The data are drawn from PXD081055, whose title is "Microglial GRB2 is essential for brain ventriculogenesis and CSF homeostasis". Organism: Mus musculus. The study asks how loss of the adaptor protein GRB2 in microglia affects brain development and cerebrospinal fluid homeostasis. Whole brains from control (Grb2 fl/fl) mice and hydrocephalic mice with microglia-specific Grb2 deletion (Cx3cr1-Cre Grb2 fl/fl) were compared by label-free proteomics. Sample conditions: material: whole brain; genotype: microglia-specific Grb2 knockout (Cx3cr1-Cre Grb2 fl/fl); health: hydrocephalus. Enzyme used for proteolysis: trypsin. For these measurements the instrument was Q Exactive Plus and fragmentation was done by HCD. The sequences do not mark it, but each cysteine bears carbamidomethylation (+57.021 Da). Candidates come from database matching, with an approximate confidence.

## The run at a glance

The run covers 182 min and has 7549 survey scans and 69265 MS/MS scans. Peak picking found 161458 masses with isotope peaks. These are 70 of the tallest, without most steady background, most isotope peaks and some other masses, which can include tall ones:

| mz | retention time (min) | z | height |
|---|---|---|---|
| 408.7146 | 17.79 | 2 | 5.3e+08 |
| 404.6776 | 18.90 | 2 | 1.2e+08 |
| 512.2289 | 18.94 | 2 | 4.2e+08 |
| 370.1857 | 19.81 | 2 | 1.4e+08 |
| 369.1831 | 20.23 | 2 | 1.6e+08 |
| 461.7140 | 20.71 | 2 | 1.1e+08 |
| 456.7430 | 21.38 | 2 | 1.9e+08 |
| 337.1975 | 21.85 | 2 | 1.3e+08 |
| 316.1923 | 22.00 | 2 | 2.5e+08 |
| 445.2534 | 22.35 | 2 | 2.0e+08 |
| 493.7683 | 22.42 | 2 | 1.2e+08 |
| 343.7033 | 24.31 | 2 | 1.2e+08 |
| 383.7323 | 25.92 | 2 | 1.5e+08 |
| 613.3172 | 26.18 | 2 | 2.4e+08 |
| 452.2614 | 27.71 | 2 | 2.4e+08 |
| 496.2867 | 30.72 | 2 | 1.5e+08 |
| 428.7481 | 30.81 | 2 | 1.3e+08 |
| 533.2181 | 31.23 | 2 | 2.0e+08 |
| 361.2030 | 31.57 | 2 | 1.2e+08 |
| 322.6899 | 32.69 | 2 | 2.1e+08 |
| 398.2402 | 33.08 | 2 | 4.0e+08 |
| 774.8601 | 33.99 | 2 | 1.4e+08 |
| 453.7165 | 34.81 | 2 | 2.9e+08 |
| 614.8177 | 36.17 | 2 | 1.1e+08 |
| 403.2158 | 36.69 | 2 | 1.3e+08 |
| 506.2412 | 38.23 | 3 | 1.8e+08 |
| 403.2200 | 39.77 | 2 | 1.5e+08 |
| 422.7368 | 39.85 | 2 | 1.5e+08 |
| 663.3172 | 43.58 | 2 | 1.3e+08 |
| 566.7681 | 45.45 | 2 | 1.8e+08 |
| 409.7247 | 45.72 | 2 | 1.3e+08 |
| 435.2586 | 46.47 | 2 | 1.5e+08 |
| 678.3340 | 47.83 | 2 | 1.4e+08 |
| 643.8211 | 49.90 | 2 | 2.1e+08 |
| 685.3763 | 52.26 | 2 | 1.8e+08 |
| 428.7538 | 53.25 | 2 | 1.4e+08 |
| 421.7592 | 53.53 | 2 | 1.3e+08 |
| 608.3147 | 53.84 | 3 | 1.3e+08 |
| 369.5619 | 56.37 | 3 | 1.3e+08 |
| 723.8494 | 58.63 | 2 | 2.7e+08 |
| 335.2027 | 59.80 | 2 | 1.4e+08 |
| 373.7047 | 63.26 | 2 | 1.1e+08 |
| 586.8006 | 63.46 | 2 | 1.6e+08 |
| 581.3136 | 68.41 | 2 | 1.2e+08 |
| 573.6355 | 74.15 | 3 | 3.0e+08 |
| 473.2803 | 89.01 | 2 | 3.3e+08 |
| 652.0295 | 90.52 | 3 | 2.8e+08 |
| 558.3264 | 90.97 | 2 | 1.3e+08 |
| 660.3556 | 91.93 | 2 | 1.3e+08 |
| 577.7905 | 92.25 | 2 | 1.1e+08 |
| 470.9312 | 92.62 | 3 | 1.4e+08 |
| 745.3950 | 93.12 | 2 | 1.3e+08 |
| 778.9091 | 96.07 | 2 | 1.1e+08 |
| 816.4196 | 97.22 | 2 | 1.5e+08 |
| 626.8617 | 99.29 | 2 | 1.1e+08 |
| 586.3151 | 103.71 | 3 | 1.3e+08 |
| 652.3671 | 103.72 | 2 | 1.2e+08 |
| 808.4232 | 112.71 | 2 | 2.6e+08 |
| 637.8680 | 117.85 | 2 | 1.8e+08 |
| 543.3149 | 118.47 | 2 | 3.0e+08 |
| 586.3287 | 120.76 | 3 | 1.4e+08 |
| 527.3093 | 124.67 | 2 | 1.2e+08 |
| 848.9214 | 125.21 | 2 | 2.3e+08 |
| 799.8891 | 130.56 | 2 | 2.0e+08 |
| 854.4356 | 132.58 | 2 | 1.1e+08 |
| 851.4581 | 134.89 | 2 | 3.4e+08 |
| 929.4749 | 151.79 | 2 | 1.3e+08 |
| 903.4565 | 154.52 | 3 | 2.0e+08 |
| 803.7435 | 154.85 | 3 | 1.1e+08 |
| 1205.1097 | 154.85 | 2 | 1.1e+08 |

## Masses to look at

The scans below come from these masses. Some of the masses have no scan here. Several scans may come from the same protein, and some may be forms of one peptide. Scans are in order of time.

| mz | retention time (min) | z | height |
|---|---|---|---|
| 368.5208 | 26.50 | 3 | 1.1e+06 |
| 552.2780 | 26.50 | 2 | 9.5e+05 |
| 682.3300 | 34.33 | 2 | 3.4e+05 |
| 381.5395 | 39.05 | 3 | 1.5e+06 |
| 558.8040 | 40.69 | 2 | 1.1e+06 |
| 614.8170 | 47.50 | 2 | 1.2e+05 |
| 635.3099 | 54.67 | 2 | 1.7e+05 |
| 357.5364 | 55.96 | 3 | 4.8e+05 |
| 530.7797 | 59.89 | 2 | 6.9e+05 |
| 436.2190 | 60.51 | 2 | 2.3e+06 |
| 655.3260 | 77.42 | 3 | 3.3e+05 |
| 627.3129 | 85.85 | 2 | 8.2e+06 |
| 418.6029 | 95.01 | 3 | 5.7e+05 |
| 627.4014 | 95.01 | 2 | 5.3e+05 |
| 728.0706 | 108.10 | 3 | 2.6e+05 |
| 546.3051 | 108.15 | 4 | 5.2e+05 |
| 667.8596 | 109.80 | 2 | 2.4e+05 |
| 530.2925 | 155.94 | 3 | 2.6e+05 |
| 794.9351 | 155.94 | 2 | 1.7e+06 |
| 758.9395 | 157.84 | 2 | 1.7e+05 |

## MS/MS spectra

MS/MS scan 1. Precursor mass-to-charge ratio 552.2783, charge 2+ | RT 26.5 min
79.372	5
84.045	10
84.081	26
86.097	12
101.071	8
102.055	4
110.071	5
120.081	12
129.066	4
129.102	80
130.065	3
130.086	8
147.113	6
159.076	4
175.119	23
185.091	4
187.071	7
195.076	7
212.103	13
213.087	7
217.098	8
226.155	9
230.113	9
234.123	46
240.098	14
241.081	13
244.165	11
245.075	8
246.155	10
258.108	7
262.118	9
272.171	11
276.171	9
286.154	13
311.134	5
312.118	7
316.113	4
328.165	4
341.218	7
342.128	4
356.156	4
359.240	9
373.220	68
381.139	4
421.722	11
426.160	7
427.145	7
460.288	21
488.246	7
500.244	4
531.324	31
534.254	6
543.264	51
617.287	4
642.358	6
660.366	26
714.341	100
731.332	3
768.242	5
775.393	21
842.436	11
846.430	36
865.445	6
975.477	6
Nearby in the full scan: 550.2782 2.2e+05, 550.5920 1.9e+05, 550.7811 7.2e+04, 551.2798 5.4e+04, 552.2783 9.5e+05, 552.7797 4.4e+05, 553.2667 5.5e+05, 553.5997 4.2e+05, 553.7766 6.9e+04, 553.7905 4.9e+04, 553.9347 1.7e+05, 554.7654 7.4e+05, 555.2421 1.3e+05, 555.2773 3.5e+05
Marked peaks: y1 +R (175.119); y3 +PT (373.220); y4 +D (488.246); y5 +E (617.287); y6 +P (714.341); y7 +K (842.436); y7 2+ (421.722); b2 +NF (262.118); b6 (731.332); a2 (234.123); int. PED (342.128); imm E-H2O (84.045); imm K-NH3 (84.081); imm E (102.055); imm F (120.081)
Interpretation: NFKPEDPTR
Confidence in the match: 99%
Other possibilities: n/a
From: Dynamin-3 (Dnm3, Q8BZ98)

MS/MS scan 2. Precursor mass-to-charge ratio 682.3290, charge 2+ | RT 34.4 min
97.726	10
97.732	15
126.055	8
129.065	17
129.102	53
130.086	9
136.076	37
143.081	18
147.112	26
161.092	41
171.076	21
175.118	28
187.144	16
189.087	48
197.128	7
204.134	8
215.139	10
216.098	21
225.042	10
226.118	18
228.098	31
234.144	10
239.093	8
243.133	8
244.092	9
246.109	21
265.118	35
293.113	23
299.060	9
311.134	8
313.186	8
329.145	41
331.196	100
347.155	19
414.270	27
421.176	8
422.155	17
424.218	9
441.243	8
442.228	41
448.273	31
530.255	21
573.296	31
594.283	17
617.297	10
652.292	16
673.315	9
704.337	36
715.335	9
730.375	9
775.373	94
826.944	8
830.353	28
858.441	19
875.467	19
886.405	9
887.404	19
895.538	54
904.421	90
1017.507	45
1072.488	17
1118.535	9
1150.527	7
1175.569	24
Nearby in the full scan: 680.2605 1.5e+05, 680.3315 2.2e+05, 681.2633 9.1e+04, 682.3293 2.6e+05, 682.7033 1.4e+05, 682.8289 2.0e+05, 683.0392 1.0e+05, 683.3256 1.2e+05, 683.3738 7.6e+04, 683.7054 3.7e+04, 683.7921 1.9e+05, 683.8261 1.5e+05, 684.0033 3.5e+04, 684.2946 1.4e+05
Marked peaks: y1 +K (147.112); y2 +S (234.144); y3 +P (331.196); y5 +NQ (573.296); y6 +M (704.337); y7 +A (775.373); y8 +E (904.421); y9 +L (1017.507); y11 +GT (1175.569); b2 +TS (189.087); b3 +G (246.109); b4 +T (347.155); y1-H2O (129.102); y1-NH3 (130.086); y3-H2O (313.186); y4-H2O (441.243); y8-H2O (886.405); b2-H2O (171.076); b3-H2O (228.098); b4-H2O (329.145); b5-H2O (442.228); a2 (161.092); int. TL-CO (187.144); int. TL-H2O (197.128); int. TL (215.139); int. QP (226.118); int. LE (243.133)
Interpretation: TSGTLEAMNQPSK
Confidence in the match: 99%
Other possibilities: n/a
From: Arf-GAP with SH3 domain, ANK repeat and PH domain-containing protein 2 (Asap2, Q7SIG6)

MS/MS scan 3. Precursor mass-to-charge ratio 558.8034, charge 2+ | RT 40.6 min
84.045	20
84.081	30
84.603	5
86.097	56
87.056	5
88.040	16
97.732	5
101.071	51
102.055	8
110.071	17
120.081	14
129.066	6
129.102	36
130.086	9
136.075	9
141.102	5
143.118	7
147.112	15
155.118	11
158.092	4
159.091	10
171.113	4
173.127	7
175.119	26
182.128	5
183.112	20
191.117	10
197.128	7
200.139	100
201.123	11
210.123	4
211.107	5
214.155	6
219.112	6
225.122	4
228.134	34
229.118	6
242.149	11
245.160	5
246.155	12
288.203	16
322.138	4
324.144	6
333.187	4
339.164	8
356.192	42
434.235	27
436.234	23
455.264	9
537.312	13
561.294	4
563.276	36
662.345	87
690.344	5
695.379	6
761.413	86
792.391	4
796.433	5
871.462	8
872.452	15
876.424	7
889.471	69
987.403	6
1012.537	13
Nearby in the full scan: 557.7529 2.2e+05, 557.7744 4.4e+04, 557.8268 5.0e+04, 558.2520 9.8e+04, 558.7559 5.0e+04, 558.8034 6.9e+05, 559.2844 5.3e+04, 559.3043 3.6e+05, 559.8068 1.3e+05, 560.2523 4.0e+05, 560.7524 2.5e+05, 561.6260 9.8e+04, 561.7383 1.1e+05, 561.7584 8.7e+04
Marked peaks: y1 +R (175.119); y2 +A (246.155); y3 +S (333.187); y4 +T (434.235); y5 +E (563.276); y6 +V (662.345); y7 +V (761.413); y8 +Q (889.471); b2 +NL (228.134); b3 +Q (356.192); b4 +V (455.264); y1-NH3 (158.092); y8-NH3 (872.452); y8-H2O 2+ (436.234); b2-H2O (210.123); b2-NH3 (211.107); b3-NH3 (339.164); a1 (87.056); a2 (200.139); int. VE-CO (201.123); int. LQ-CO (214.155); int. VE (229.118); int. LQ (242.149); imm E-H2O (84.045); imm L/I (86.097); imm Q (101.071); imm E (102.055)
Interpretation: NLQVVETSAR
Confidence in the match: 99%
Other possibilities: n/a
From: Rho GTPase-activating protein 35 (Arhgap35, Q91YM2)

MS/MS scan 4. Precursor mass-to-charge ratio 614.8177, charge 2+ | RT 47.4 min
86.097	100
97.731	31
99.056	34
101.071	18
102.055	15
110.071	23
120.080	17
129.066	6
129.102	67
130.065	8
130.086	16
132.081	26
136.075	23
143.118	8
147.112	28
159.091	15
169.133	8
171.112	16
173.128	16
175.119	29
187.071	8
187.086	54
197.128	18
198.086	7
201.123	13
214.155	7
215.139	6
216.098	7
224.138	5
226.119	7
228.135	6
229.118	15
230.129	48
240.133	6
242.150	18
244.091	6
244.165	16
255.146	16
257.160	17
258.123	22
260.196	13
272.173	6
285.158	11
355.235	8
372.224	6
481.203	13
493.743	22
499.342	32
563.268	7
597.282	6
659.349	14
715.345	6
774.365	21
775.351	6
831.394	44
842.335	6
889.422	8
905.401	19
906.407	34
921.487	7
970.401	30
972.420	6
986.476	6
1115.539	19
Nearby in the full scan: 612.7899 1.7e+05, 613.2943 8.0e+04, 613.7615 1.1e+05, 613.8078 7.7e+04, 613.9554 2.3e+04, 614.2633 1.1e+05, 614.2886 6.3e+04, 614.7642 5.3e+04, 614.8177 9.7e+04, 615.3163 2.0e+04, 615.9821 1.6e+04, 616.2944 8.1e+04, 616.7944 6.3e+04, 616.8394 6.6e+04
Marked peaks: y1 +R (175.119); y6 (659.349); y7 +D (774.365); y8 +G (831.394); y12 (1115.539); b2 +IG (171.112); b3 +G (228.135); b4 +G (285.158); a2 (143.118); a4 (257.160); int. GDA (244.091); imm L/I (86.097); imm Q (101.071)
Interpretation: IGGGLGDAADVQR
Confidence in the match: 99%
Other possibilities: n/a
From: Ribosomal protein S6 kinase beta-2 (Rps6kb2, Q9Z1M4)

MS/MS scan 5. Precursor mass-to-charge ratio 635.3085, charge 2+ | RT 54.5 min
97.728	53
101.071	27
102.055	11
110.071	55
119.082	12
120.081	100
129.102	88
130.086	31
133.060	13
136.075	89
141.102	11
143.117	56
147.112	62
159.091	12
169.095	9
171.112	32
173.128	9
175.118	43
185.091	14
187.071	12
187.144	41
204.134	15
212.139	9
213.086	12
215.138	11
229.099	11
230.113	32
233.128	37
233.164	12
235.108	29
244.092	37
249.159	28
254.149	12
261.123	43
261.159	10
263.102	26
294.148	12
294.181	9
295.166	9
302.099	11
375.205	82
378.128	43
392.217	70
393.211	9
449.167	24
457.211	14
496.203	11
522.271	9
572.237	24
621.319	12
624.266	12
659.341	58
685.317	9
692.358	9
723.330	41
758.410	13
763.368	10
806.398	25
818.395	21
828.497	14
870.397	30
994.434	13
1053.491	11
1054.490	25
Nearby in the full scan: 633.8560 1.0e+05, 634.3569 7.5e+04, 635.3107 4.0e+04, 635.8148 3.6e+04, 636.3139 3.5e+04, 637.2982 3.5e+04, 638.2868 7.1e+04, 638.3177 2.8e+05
Marked peaks: y1 +K (147.112); y2 +M[Oxidation] (294.148); y3 +Y (457.211); y4 +D (572.237); y5 +L (685.317); y7 +NA (870.397); b2 +GI (171.112); y1-H2O (129.102); y1-NH3 (130.086); y3-CH4SO (393.211); y5-CH4SO (621.319); y6-CH4SO (692.358); y7-CH4SO (806.398); b3-H2O (254.149); a2 (143.117); imm Q (101.071); imm Y (136.075)
Interpretation: GITQNALDYM[Oxidation]K
Confidence in the match: 99%
Other possibilities: n/a
From: E3 ubiquitin-protein ligase UBR4 (Ubr4, A2AN08)

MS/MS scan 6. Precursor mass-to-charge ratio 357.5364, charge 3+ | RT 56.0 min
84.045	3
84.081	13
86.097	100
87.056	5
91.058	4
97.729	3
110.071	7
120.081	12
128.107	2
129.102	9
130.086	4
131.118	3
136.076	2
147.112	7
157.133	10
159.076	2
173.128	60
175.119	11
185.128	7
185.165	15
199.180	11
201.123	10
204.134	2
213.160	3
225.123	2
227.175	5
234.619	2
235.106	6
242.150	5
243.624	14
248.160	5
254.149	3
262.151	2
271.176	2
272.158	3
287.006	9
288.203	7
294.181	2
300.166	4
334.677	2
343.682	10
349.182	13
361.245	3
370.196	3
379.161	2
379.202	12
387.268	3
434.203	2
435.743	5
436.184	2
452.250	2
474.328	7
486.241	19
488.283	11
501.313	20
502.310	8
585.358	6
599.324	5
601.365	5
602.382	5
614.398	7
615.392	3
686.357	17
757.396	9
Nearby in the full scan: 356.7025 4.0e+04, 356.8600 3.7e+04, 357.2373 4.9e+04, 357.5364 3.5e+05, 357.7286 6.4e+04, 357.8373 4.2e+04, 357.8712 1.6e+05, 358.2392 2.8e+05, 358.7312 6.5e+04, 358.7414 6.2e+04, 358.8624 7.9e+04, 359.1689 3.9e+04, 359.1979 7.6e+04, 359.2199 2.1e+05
Marked peaks: y1 +R (175.119); y2 +S (262.151); y3 +S (349.182); y4 +H (486.241); y4 2+ (243.624); y5 +L (599.324); y5 2+ (300.166); y6 +S (686.357); y6 2+ (343.682); y7 +A (757.396); y7 2+ (379.202); y8 2+ +L (435.743); b2 +SL (201.123); b6 (585.358); y4-H2O 2+ (234.619); y6-H2O 2+ (334.677); y7-H2O 2+ (370.196); a2 (173.128); int. LA-CO (157.133); int. AS (159.076); int. LA (185.128); int. LL-CO (199.180); int. LL (227.175); int. LAS-H2O (254.149); int. LAS (272.158); imm L/I (86.097); imm H (110.071)
Interpretation: SLLASLHSSR
Confidence in the match: 99%
Other possibilities: n/a
From: E3 ubiquitin-protein ligase UBR4 (Ubr4, A2AN08)

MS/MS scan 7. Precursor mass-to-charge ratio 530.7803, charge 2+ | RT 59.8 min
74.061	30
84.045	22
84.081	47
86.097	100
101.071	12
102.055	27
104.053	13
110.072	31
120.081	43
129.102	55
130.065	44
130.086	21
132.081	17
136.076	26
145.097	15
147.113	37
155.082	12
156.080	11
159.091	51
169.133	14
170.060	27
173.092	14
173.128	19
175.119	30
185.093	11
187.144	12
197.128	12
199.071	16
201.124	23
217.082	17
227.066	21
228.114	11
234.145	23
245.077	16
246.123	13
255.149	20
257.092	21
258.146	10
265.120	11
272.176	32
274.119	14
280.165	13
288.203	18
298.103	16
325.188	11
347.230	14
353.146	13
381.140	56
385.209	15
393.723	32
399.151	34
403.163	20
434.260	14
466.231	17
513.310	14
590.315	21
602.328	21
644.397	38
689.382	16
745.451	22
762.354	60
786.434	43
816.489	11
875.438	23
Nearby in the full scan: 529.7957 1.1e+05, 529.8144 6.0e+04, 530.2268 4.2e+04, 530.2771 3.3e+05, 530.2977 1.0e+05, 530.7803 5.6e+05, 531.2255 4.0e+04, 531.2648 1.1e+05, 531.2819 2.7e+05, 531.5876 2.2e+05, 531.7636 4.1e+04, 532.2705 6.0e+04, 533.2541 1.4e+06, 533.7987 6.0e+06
Marked peaks: y1 +K (147.113); y2 +S (234.145); y3 +L (347.230); y4 +S (434.260); y6 +LP (644.397); y7 +T (745.451); y8 +A (816.489); b2 +ED (245.077); y1-H2O (129.102); y1-NH3 (130.086); y5-H2O (513.310); b2-H2O (227.066); b3-H2O (298.103); b4-H2O (399.151); a1 (102.055); a2 (217.082); int. PSLS (385.209); imm T (74.061); imm E-H2O (84.045); imm K-NH3 (84.081); imm L/I (86.097)
Interpretation: EDATLPSLSK
Confidence in the match: 99%
Other possibilities: n/a
From: Rho GTPase-activating protein 35 (Arhgap35, Q91YM2)

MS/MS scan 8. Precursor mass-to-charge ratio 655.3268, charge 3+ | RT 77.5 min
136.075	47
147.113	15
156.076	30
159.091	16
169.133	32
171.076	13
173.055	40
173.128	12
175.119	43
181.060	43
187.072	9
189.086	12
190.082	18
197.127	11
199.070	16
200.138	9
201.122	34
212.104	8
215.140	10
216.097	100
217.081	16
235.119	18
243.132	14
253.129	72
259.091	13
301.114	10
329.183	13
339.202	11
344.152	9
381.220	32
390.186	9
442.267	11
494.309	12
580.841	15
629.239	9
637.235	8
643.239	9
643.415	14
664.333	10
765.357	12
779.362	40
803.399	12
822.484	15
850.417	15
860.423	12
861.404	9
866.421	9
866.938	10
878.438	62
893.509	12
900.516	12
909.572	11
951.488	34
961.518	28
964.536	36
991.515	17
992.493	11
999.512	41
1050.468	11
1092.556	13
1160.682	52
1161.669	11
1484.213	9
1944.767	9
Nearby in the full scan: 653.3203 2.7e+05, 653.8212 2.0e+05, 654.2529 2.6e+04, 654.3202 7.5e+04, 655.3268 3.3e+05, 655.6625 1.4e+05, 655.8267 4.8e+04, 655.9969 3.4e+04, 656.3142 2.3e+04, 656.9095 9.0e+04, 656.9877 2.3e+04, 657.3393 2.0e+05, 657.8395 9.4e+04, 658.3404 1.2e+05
Marked peaks: y1 +H (156.076); y2 +P (253.129); y3 +K (381.220); y4 +L (494.309); y7 +SQL (822.484); y8 +A (893.509); y11 +PVA (1160.682); y11 2+ (580.841); b2 +SQ (216.097); b3 +Q (344.152); y2-H2O (235.119); y16-NH3 2+ (866.421); b2-NH3 (199.070); int. SQL (329.183); int. PVAA (339.202); int. SQLL (442.267)
Interpretation: SQQSDEEPVAASQLLKPH
Confidence in the match: 99%
Other possibilities: n/a
From: E3 ubiquitin-protein ligase UBR4 (Ubr4, A2AN08)

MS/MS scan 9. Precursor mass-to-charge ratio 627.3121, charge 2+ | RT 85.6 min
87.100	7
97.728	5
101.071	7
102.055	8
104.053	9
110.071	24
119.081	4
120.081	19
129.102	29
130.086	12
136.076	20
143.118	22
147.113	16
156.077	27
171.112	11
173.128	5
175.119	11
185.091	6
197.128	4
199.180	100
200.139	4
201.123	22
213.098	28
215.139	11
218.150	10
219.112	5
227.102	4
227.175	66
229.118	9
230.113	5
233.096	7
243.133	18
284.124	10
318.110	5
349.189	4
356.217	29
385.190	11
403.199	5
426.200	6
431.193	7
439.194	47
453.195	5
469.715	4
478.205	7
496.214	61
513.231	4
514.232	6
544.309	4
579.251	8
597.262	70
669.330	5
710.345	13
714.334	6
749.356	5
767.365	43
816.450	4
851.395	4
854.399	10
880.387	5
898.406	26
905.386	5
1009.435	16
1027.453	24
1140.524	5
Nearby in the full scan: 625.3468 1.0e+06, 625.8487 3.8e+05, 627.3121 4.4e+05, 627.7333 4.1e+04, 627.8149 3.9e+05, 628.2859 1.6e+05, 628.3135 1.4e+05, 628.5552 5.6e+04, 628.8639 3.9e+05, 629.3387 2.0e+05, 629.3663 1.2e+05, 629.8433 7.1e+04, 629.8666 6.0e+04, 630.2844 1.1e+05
Marked peaks: y1 +K (147.113); y2 +A (218.150); y7 (880.387); y8 +F (1027.453); y8 2+ (514.232); y9 +L (1140.524); b2 +LL (227.175); y1-H2O (129.102); y1-NH3 (130.086); y2-H2O (200.139); y2-NH3 (201.123); y8-H2O (1009.435); a2 (199.180); imm M (104.053); imm H (110.071); imm F (120.081)
Interpretation: LLFSFHMCAK
Confidence in the match: 75%
Other possibilities: something else (confidence 25%)

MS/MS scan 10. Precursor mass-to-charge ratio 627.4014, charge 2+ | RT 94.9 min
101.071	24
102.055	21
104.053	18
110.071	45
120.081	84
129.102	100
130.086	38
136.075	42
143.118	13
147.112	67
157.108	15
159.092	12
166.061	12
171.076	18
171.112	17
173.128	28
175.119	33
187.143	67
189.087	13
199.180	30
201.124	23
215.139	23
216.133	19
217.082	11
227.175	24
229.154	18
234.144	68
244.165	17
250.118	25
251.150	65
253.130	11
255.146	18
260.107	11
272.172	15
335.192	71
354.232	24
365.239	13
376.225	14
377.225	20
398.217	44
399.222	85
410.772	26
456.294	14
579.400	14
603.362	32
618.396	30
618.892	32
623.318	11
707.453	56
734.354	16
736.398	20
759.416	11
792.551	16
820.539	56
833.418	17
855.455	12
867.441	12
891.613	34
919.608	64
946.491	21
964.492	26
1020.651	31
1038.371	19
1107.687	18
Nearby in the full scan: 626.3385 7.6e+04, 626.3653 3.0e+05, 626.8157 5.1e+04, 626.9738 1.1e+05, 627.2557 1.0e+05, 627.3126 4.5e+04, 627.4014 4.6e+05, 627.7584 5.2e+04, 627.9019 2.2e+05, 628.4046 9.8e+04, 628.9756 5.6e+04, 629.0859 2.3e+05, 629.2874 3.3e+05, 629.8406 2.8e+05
Marked peaks: y1 +K (147.112); y2 +S (234.144); y3 +T (335.192); b5 (579.400); b6 +Q (707.453); b6 2+ (354.232); b7 +L (820.539); b7 2+ (410.772); b8 +V (919.608); b9 +T (1020.651); b10 +S (1107.687); y1-H2O (129.102); y1-NH3 (130.086); y2-H2O (216.133); a8 (891.613); precursor-H2O 2+ (618.396); precursor-NH3 2+ (618.892); imm Q (101.071)
Interpretation: RPLVLQLVTSK
Confidence in the match: 99%
Other possibilities: n/a
From: Dynamin-3 (Dnm3, Q8BZ98)

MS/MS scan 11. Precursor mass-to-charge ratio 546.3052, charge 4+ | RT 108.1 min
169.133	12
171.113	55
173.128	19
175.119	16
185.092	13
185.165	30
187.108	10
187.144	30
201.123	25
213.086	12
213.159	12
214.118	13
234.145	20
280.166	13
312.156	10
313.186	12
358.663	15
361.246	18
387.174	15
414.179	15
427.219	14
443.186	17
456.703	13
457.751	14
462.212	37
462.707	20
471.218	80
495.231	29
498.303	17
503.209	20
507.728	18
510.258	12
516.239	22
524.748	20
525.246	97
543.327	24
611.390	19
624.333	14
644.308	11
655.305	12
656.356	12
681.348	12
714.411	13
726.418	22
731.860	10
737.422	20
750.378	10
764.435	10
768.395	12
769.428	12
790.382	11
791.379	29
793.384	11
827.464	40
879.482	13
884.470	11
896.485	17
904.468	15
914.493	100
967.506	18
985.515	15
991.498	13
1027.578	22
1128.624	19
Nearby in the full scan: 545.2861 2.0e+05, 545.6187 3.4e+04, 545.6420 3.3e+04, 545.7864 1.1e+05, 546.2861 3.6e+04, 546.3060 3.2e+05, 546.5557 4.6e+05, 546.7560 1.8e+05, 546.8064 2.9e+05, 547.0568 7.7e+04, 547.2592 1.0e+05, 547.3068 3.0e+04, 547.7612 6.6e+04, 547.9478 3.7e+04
Marked peaks: y3 +TIK (361.246); y4 +H (498.303); y5 +L (611.390); y6 +D (726.418); y7 +T (827.464); y8 +S (914.493); y8 2+ (457.751); y9 +L (1027.578); y10 +T (1128.624); b2 +AV (171.113); y8-H2O (896.485); int. KPS (313.186); int. PSIE (427.219)
Interpretation: AVESLKPSIETLSTDLHTIK
Confidence in the match: 90%
Other possibilities: n/a
From: Arf-GAP with SH3 domain, ANK repeat and PH domain-containing protein 2 (Asap2, Q7SIG6)

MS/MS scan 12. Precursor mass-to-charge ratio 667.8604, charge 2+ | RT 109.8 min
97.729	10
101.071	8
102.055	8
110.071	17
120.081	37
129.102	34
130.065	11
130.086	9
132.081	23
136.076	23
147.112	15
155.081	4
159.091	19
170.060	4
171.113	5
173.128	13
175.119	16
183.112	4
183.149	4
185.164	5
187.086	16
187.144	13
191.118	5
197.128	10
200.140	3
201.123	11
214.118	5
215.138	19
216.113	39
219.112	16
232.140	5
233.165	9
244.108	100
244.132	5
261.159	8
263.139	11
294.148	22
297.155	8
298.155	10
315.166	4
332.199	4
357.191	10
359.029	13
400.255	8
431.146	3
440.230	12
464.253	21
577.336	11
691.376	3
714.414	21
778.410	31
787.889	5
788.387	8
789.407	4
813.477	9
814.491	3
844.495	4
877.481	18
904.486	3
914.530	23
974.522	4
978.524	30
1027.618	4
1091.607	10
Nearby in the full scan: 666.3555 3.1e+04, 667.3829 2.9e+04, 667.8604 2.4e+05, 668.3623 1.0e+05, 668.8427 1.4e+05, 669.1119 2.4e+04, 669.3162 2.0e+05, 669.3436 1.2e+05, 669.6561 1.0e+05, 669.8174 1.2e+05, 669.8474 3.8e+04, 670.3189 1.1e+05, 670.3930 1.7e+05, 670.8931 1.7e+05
Marked peaks: y1 +K (147.112); y2 +M[Oxidation] (294.148); y4 +GI (464.253); y5 +I (577.336); y6 +N (691.376); y7 +S (778.410); y8 +V (877.481); y9 +T (978.524); y10 +L (1091.607); b2 +GW (244.108); b3 +L (357.191); y1-H2O (129.102); y1-NH3 (130.086); y4-CH4SO (400.255); y7-CH4SO (714.414); y8-CH4SO (813.477); y9-CH4SO (914.530); y10-CH4SO (1027.618); b4-H2O (440.230); a2 (216.113); int. IG (171.113); int. TV-CO (173.128); int. TV-H2O (183.112); int. LT-CO (187.144); int. LT-H2O (197.128); int. TV (201.123); int. LT (215.138); int. SNI-H2O (297.155); int. SNI (315.166); imm W (159.091)
Interpretation: GWLTVSNIGIM[Oxidation]K
Confidence in the match: 99%
Other possibilities: n/a
From: Dynamin-3 (Dnm3, Q8BZ98)

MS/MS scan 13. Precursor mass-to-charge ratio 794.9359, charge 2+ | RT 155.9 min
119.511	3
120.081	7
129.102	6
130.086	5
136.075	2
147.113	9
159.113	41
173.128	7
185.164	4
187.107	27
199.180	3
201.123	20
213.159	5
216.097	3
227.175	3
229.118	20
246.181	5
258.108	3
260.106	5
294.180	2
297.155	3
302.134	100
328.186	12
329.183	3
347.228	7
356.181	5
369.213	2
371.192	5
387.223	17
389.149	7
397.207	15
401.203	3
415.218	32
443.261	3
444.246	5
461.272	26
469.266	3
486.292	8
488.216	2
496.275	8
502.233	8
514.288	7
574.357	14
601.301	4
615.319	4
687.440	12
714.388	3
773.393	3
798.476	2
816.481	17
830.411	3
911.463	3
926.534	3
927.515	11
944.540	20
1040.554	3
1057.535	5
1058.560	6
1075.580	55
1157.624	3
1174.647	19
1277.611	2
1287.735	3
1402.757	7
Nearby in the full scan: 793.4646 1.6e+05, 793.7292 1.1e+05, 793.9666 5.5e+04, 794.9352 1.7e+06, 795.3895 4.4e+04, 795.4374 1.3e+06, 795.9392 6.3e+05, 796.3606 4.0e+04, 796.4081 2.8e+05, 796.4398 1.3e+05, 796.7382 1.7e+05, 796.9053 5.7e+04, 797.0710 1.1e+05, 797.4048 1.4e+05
Marked peaks: y1 +K (147.113); y2 +V (246.181); y3 +T (347.228); y4 +N (461.272); y5 +I (574.357); y6 +L (687.440); y7 +E (816.481); y8 +Q (944.540); y9 +M (1075.580); y10 +V (1174.647); y11 +L (1287.735); y12 +D (1402.757); b2 +SV (187.107); b3 +D (302.134); b4 +L (415.218); b5 +V (514.288); y1-H2O (129.102); y1-NH3 (130.086); y4-H2O (443.261); y4-NH3 (444.246); y7-H2O (798.476); y8-H2O (926.534); y8-NH3 (927.515); y9-NH3 (1058.560); y10-NH3 (1157.624); b4-H2O (397.207); b5-H2O (496.275); a2 (159.113); a4 (387.223); a5 (486.292); int. TV-CO (173.128); int. LV-CO (185.164); int. LI-CO (199.180); int. TV (201.123); int. LV (213.159); int. NT (216.097); int. LI (227.175); int. DL (229.118); int. QE (258.108); int. MQ (260.106); int. VDL (328.186); int. INT (329.183); int. QEL (371.192); int. MQE (389.149); int. VMQE (488.216); int. MQEL (502.233)
Interpretation: SVDLVMQELINTVK
Confidence in the match: 99%
Other possibilities: n/a
From: Dynamin-3 (Dnm3, Q8BZ98)

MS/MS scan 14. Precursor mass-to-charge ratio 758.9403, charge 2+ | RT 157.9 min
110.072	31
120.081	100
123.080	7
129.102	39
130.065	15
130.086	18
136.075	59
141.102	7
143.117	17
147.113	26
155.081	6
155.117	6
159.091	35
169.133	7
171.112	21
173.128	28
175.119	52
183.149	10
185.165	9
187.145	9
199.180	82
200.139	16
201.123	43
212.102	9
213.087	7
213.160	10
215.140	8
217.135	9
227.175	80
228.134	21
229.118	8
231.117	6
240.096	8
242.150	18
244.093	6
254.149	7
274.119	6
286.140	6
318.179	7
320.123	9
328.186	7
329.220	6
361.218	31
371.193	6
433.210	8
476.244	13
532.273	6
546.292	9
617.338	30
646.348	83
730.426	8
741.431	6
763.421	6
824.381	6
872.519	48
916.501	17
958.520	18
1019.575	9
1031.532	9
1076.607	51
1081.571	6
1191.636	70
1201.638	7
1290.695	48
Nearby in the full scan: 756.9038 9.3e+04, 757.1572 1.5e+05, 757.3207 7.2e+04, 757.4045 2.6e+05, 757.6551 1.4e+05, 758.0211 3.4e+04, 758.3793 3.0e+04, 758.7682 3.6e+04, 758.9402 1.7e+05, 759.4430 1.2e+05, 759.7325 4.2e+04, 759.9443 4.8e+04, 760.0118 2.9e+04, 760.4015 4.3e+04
Marked peaks: y1 +R (175.119); y3 +VS (361.218); y4 +D (476.244); y6 +GI (646.348); y8 +LL (872.519); y9 +F (1019.575); y10 +G (1076.607); y11 +D (1191.636); y12 +V (1290.695); b2 +LL (227.175); y7-H2O (741.431); a2 (199.180); int. LG-CO (143.117); int. LG (171.112); int. LV-CO (185.165); int. ID-CO (201.123); int. LV (213.160); int. ID (229.118); int. GID (286.140); int. GFL (318.179); int. DGF (320.123); int. LVD (328.186); int. DGFL (433.210); imm F (120.081)
Interpretation: LLVDGFLLGIDVSR
Confidence in the match: 99%
Other possibilities: n/a
From: Rho GTPase-activating protein 35 (Arhgap35, Q91YM2)

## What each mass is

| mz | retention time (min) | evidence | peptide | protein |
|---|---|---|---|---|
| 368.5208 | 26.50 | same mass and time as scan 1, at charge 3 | NFKPEDPTR | Dnm3 |
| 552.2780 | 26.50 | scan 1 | NFKPEDPTR | Dnm3 |
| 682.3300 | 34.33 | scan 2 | TSGTLEAMNQPSK | Asap2 |
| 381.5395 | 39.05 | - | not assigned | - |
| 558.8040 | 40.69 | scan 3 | NLQVVETSAR | Arhgap35 |
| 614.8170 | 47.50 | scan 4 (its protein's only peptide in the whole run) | IGGGLGDAADVQR | Rps6kb2 (rests on one peptide) |
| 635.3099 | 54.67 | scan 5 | GITQNALDYM[Oxidation]K | Ubr4 |
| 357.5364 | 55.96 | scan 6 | SLLASLHSSR | Ubr4 |
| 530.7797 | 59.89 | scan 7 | EDATLPSLSK | Arhgap35 |
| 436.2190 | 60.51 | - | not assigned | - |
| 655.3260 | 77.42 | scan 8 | SQQSDEEPVAASQLLKPH | Ubr4 |
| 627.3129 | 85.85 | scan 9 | LLFSFHMCAK (uncertain) | - |
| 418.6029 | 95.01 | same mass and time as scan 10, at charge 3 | RPLVLQLVTSK | Dnm3 |
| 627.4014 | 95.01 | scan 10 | RPLVLQLVTSK | Dnm3 |
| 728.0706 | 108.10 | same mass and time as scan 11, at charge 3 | AVESLKPSIETLSTDLHTIK | Asap2 |
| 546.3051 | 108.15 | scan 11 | AVESLKPSIETLSTDLHTIK | Asap2 |
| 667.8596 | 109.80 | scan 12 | GWLTVSNIGIM[Oxidation]K | Dnm3 |
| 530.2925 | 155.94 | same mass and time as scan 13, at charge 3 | SVDLVMQELINTVK | Dnm3 |
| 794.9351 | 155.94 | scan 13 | SVDLVMQELINTVK | Dnm3 |
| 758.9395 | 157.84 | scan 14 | LLVDGFLLGIDVSR | Arhgap35 |

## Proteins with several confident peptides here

- Scans 1, 10, 12 and 13: 4 peptides of Dynamin-3 (Dnm3, Q8BZ98). These scans cover residues 67-77, 316-324, 427-440 and 520-531 of its 863 residues.
- Scans 2 and 11: 2 peptides of Arf-GAP with SH3 domain, ANK repeat and PH domain-containing protein 2 (Asap2, Q7SIG6). These scans cover residues 237-256 and 811-823 of its 958 residues.
- Scans 3, 7 and 14: 3 peptides of Rho GTPase-activating protein 35 (Arhgap35, Q91YM2). These scans cover residues 155-168, 222-231 and 999-1008 of its 1499 residues.
- Scans 5, 6 and 8: 3 peptides of E3 ubiquitin-protein ligase UBR4 (Ubr4, A2AN08). These scans cover residues 2525-2534, 3108-3125 and 4683-4693 of its 5180 residues.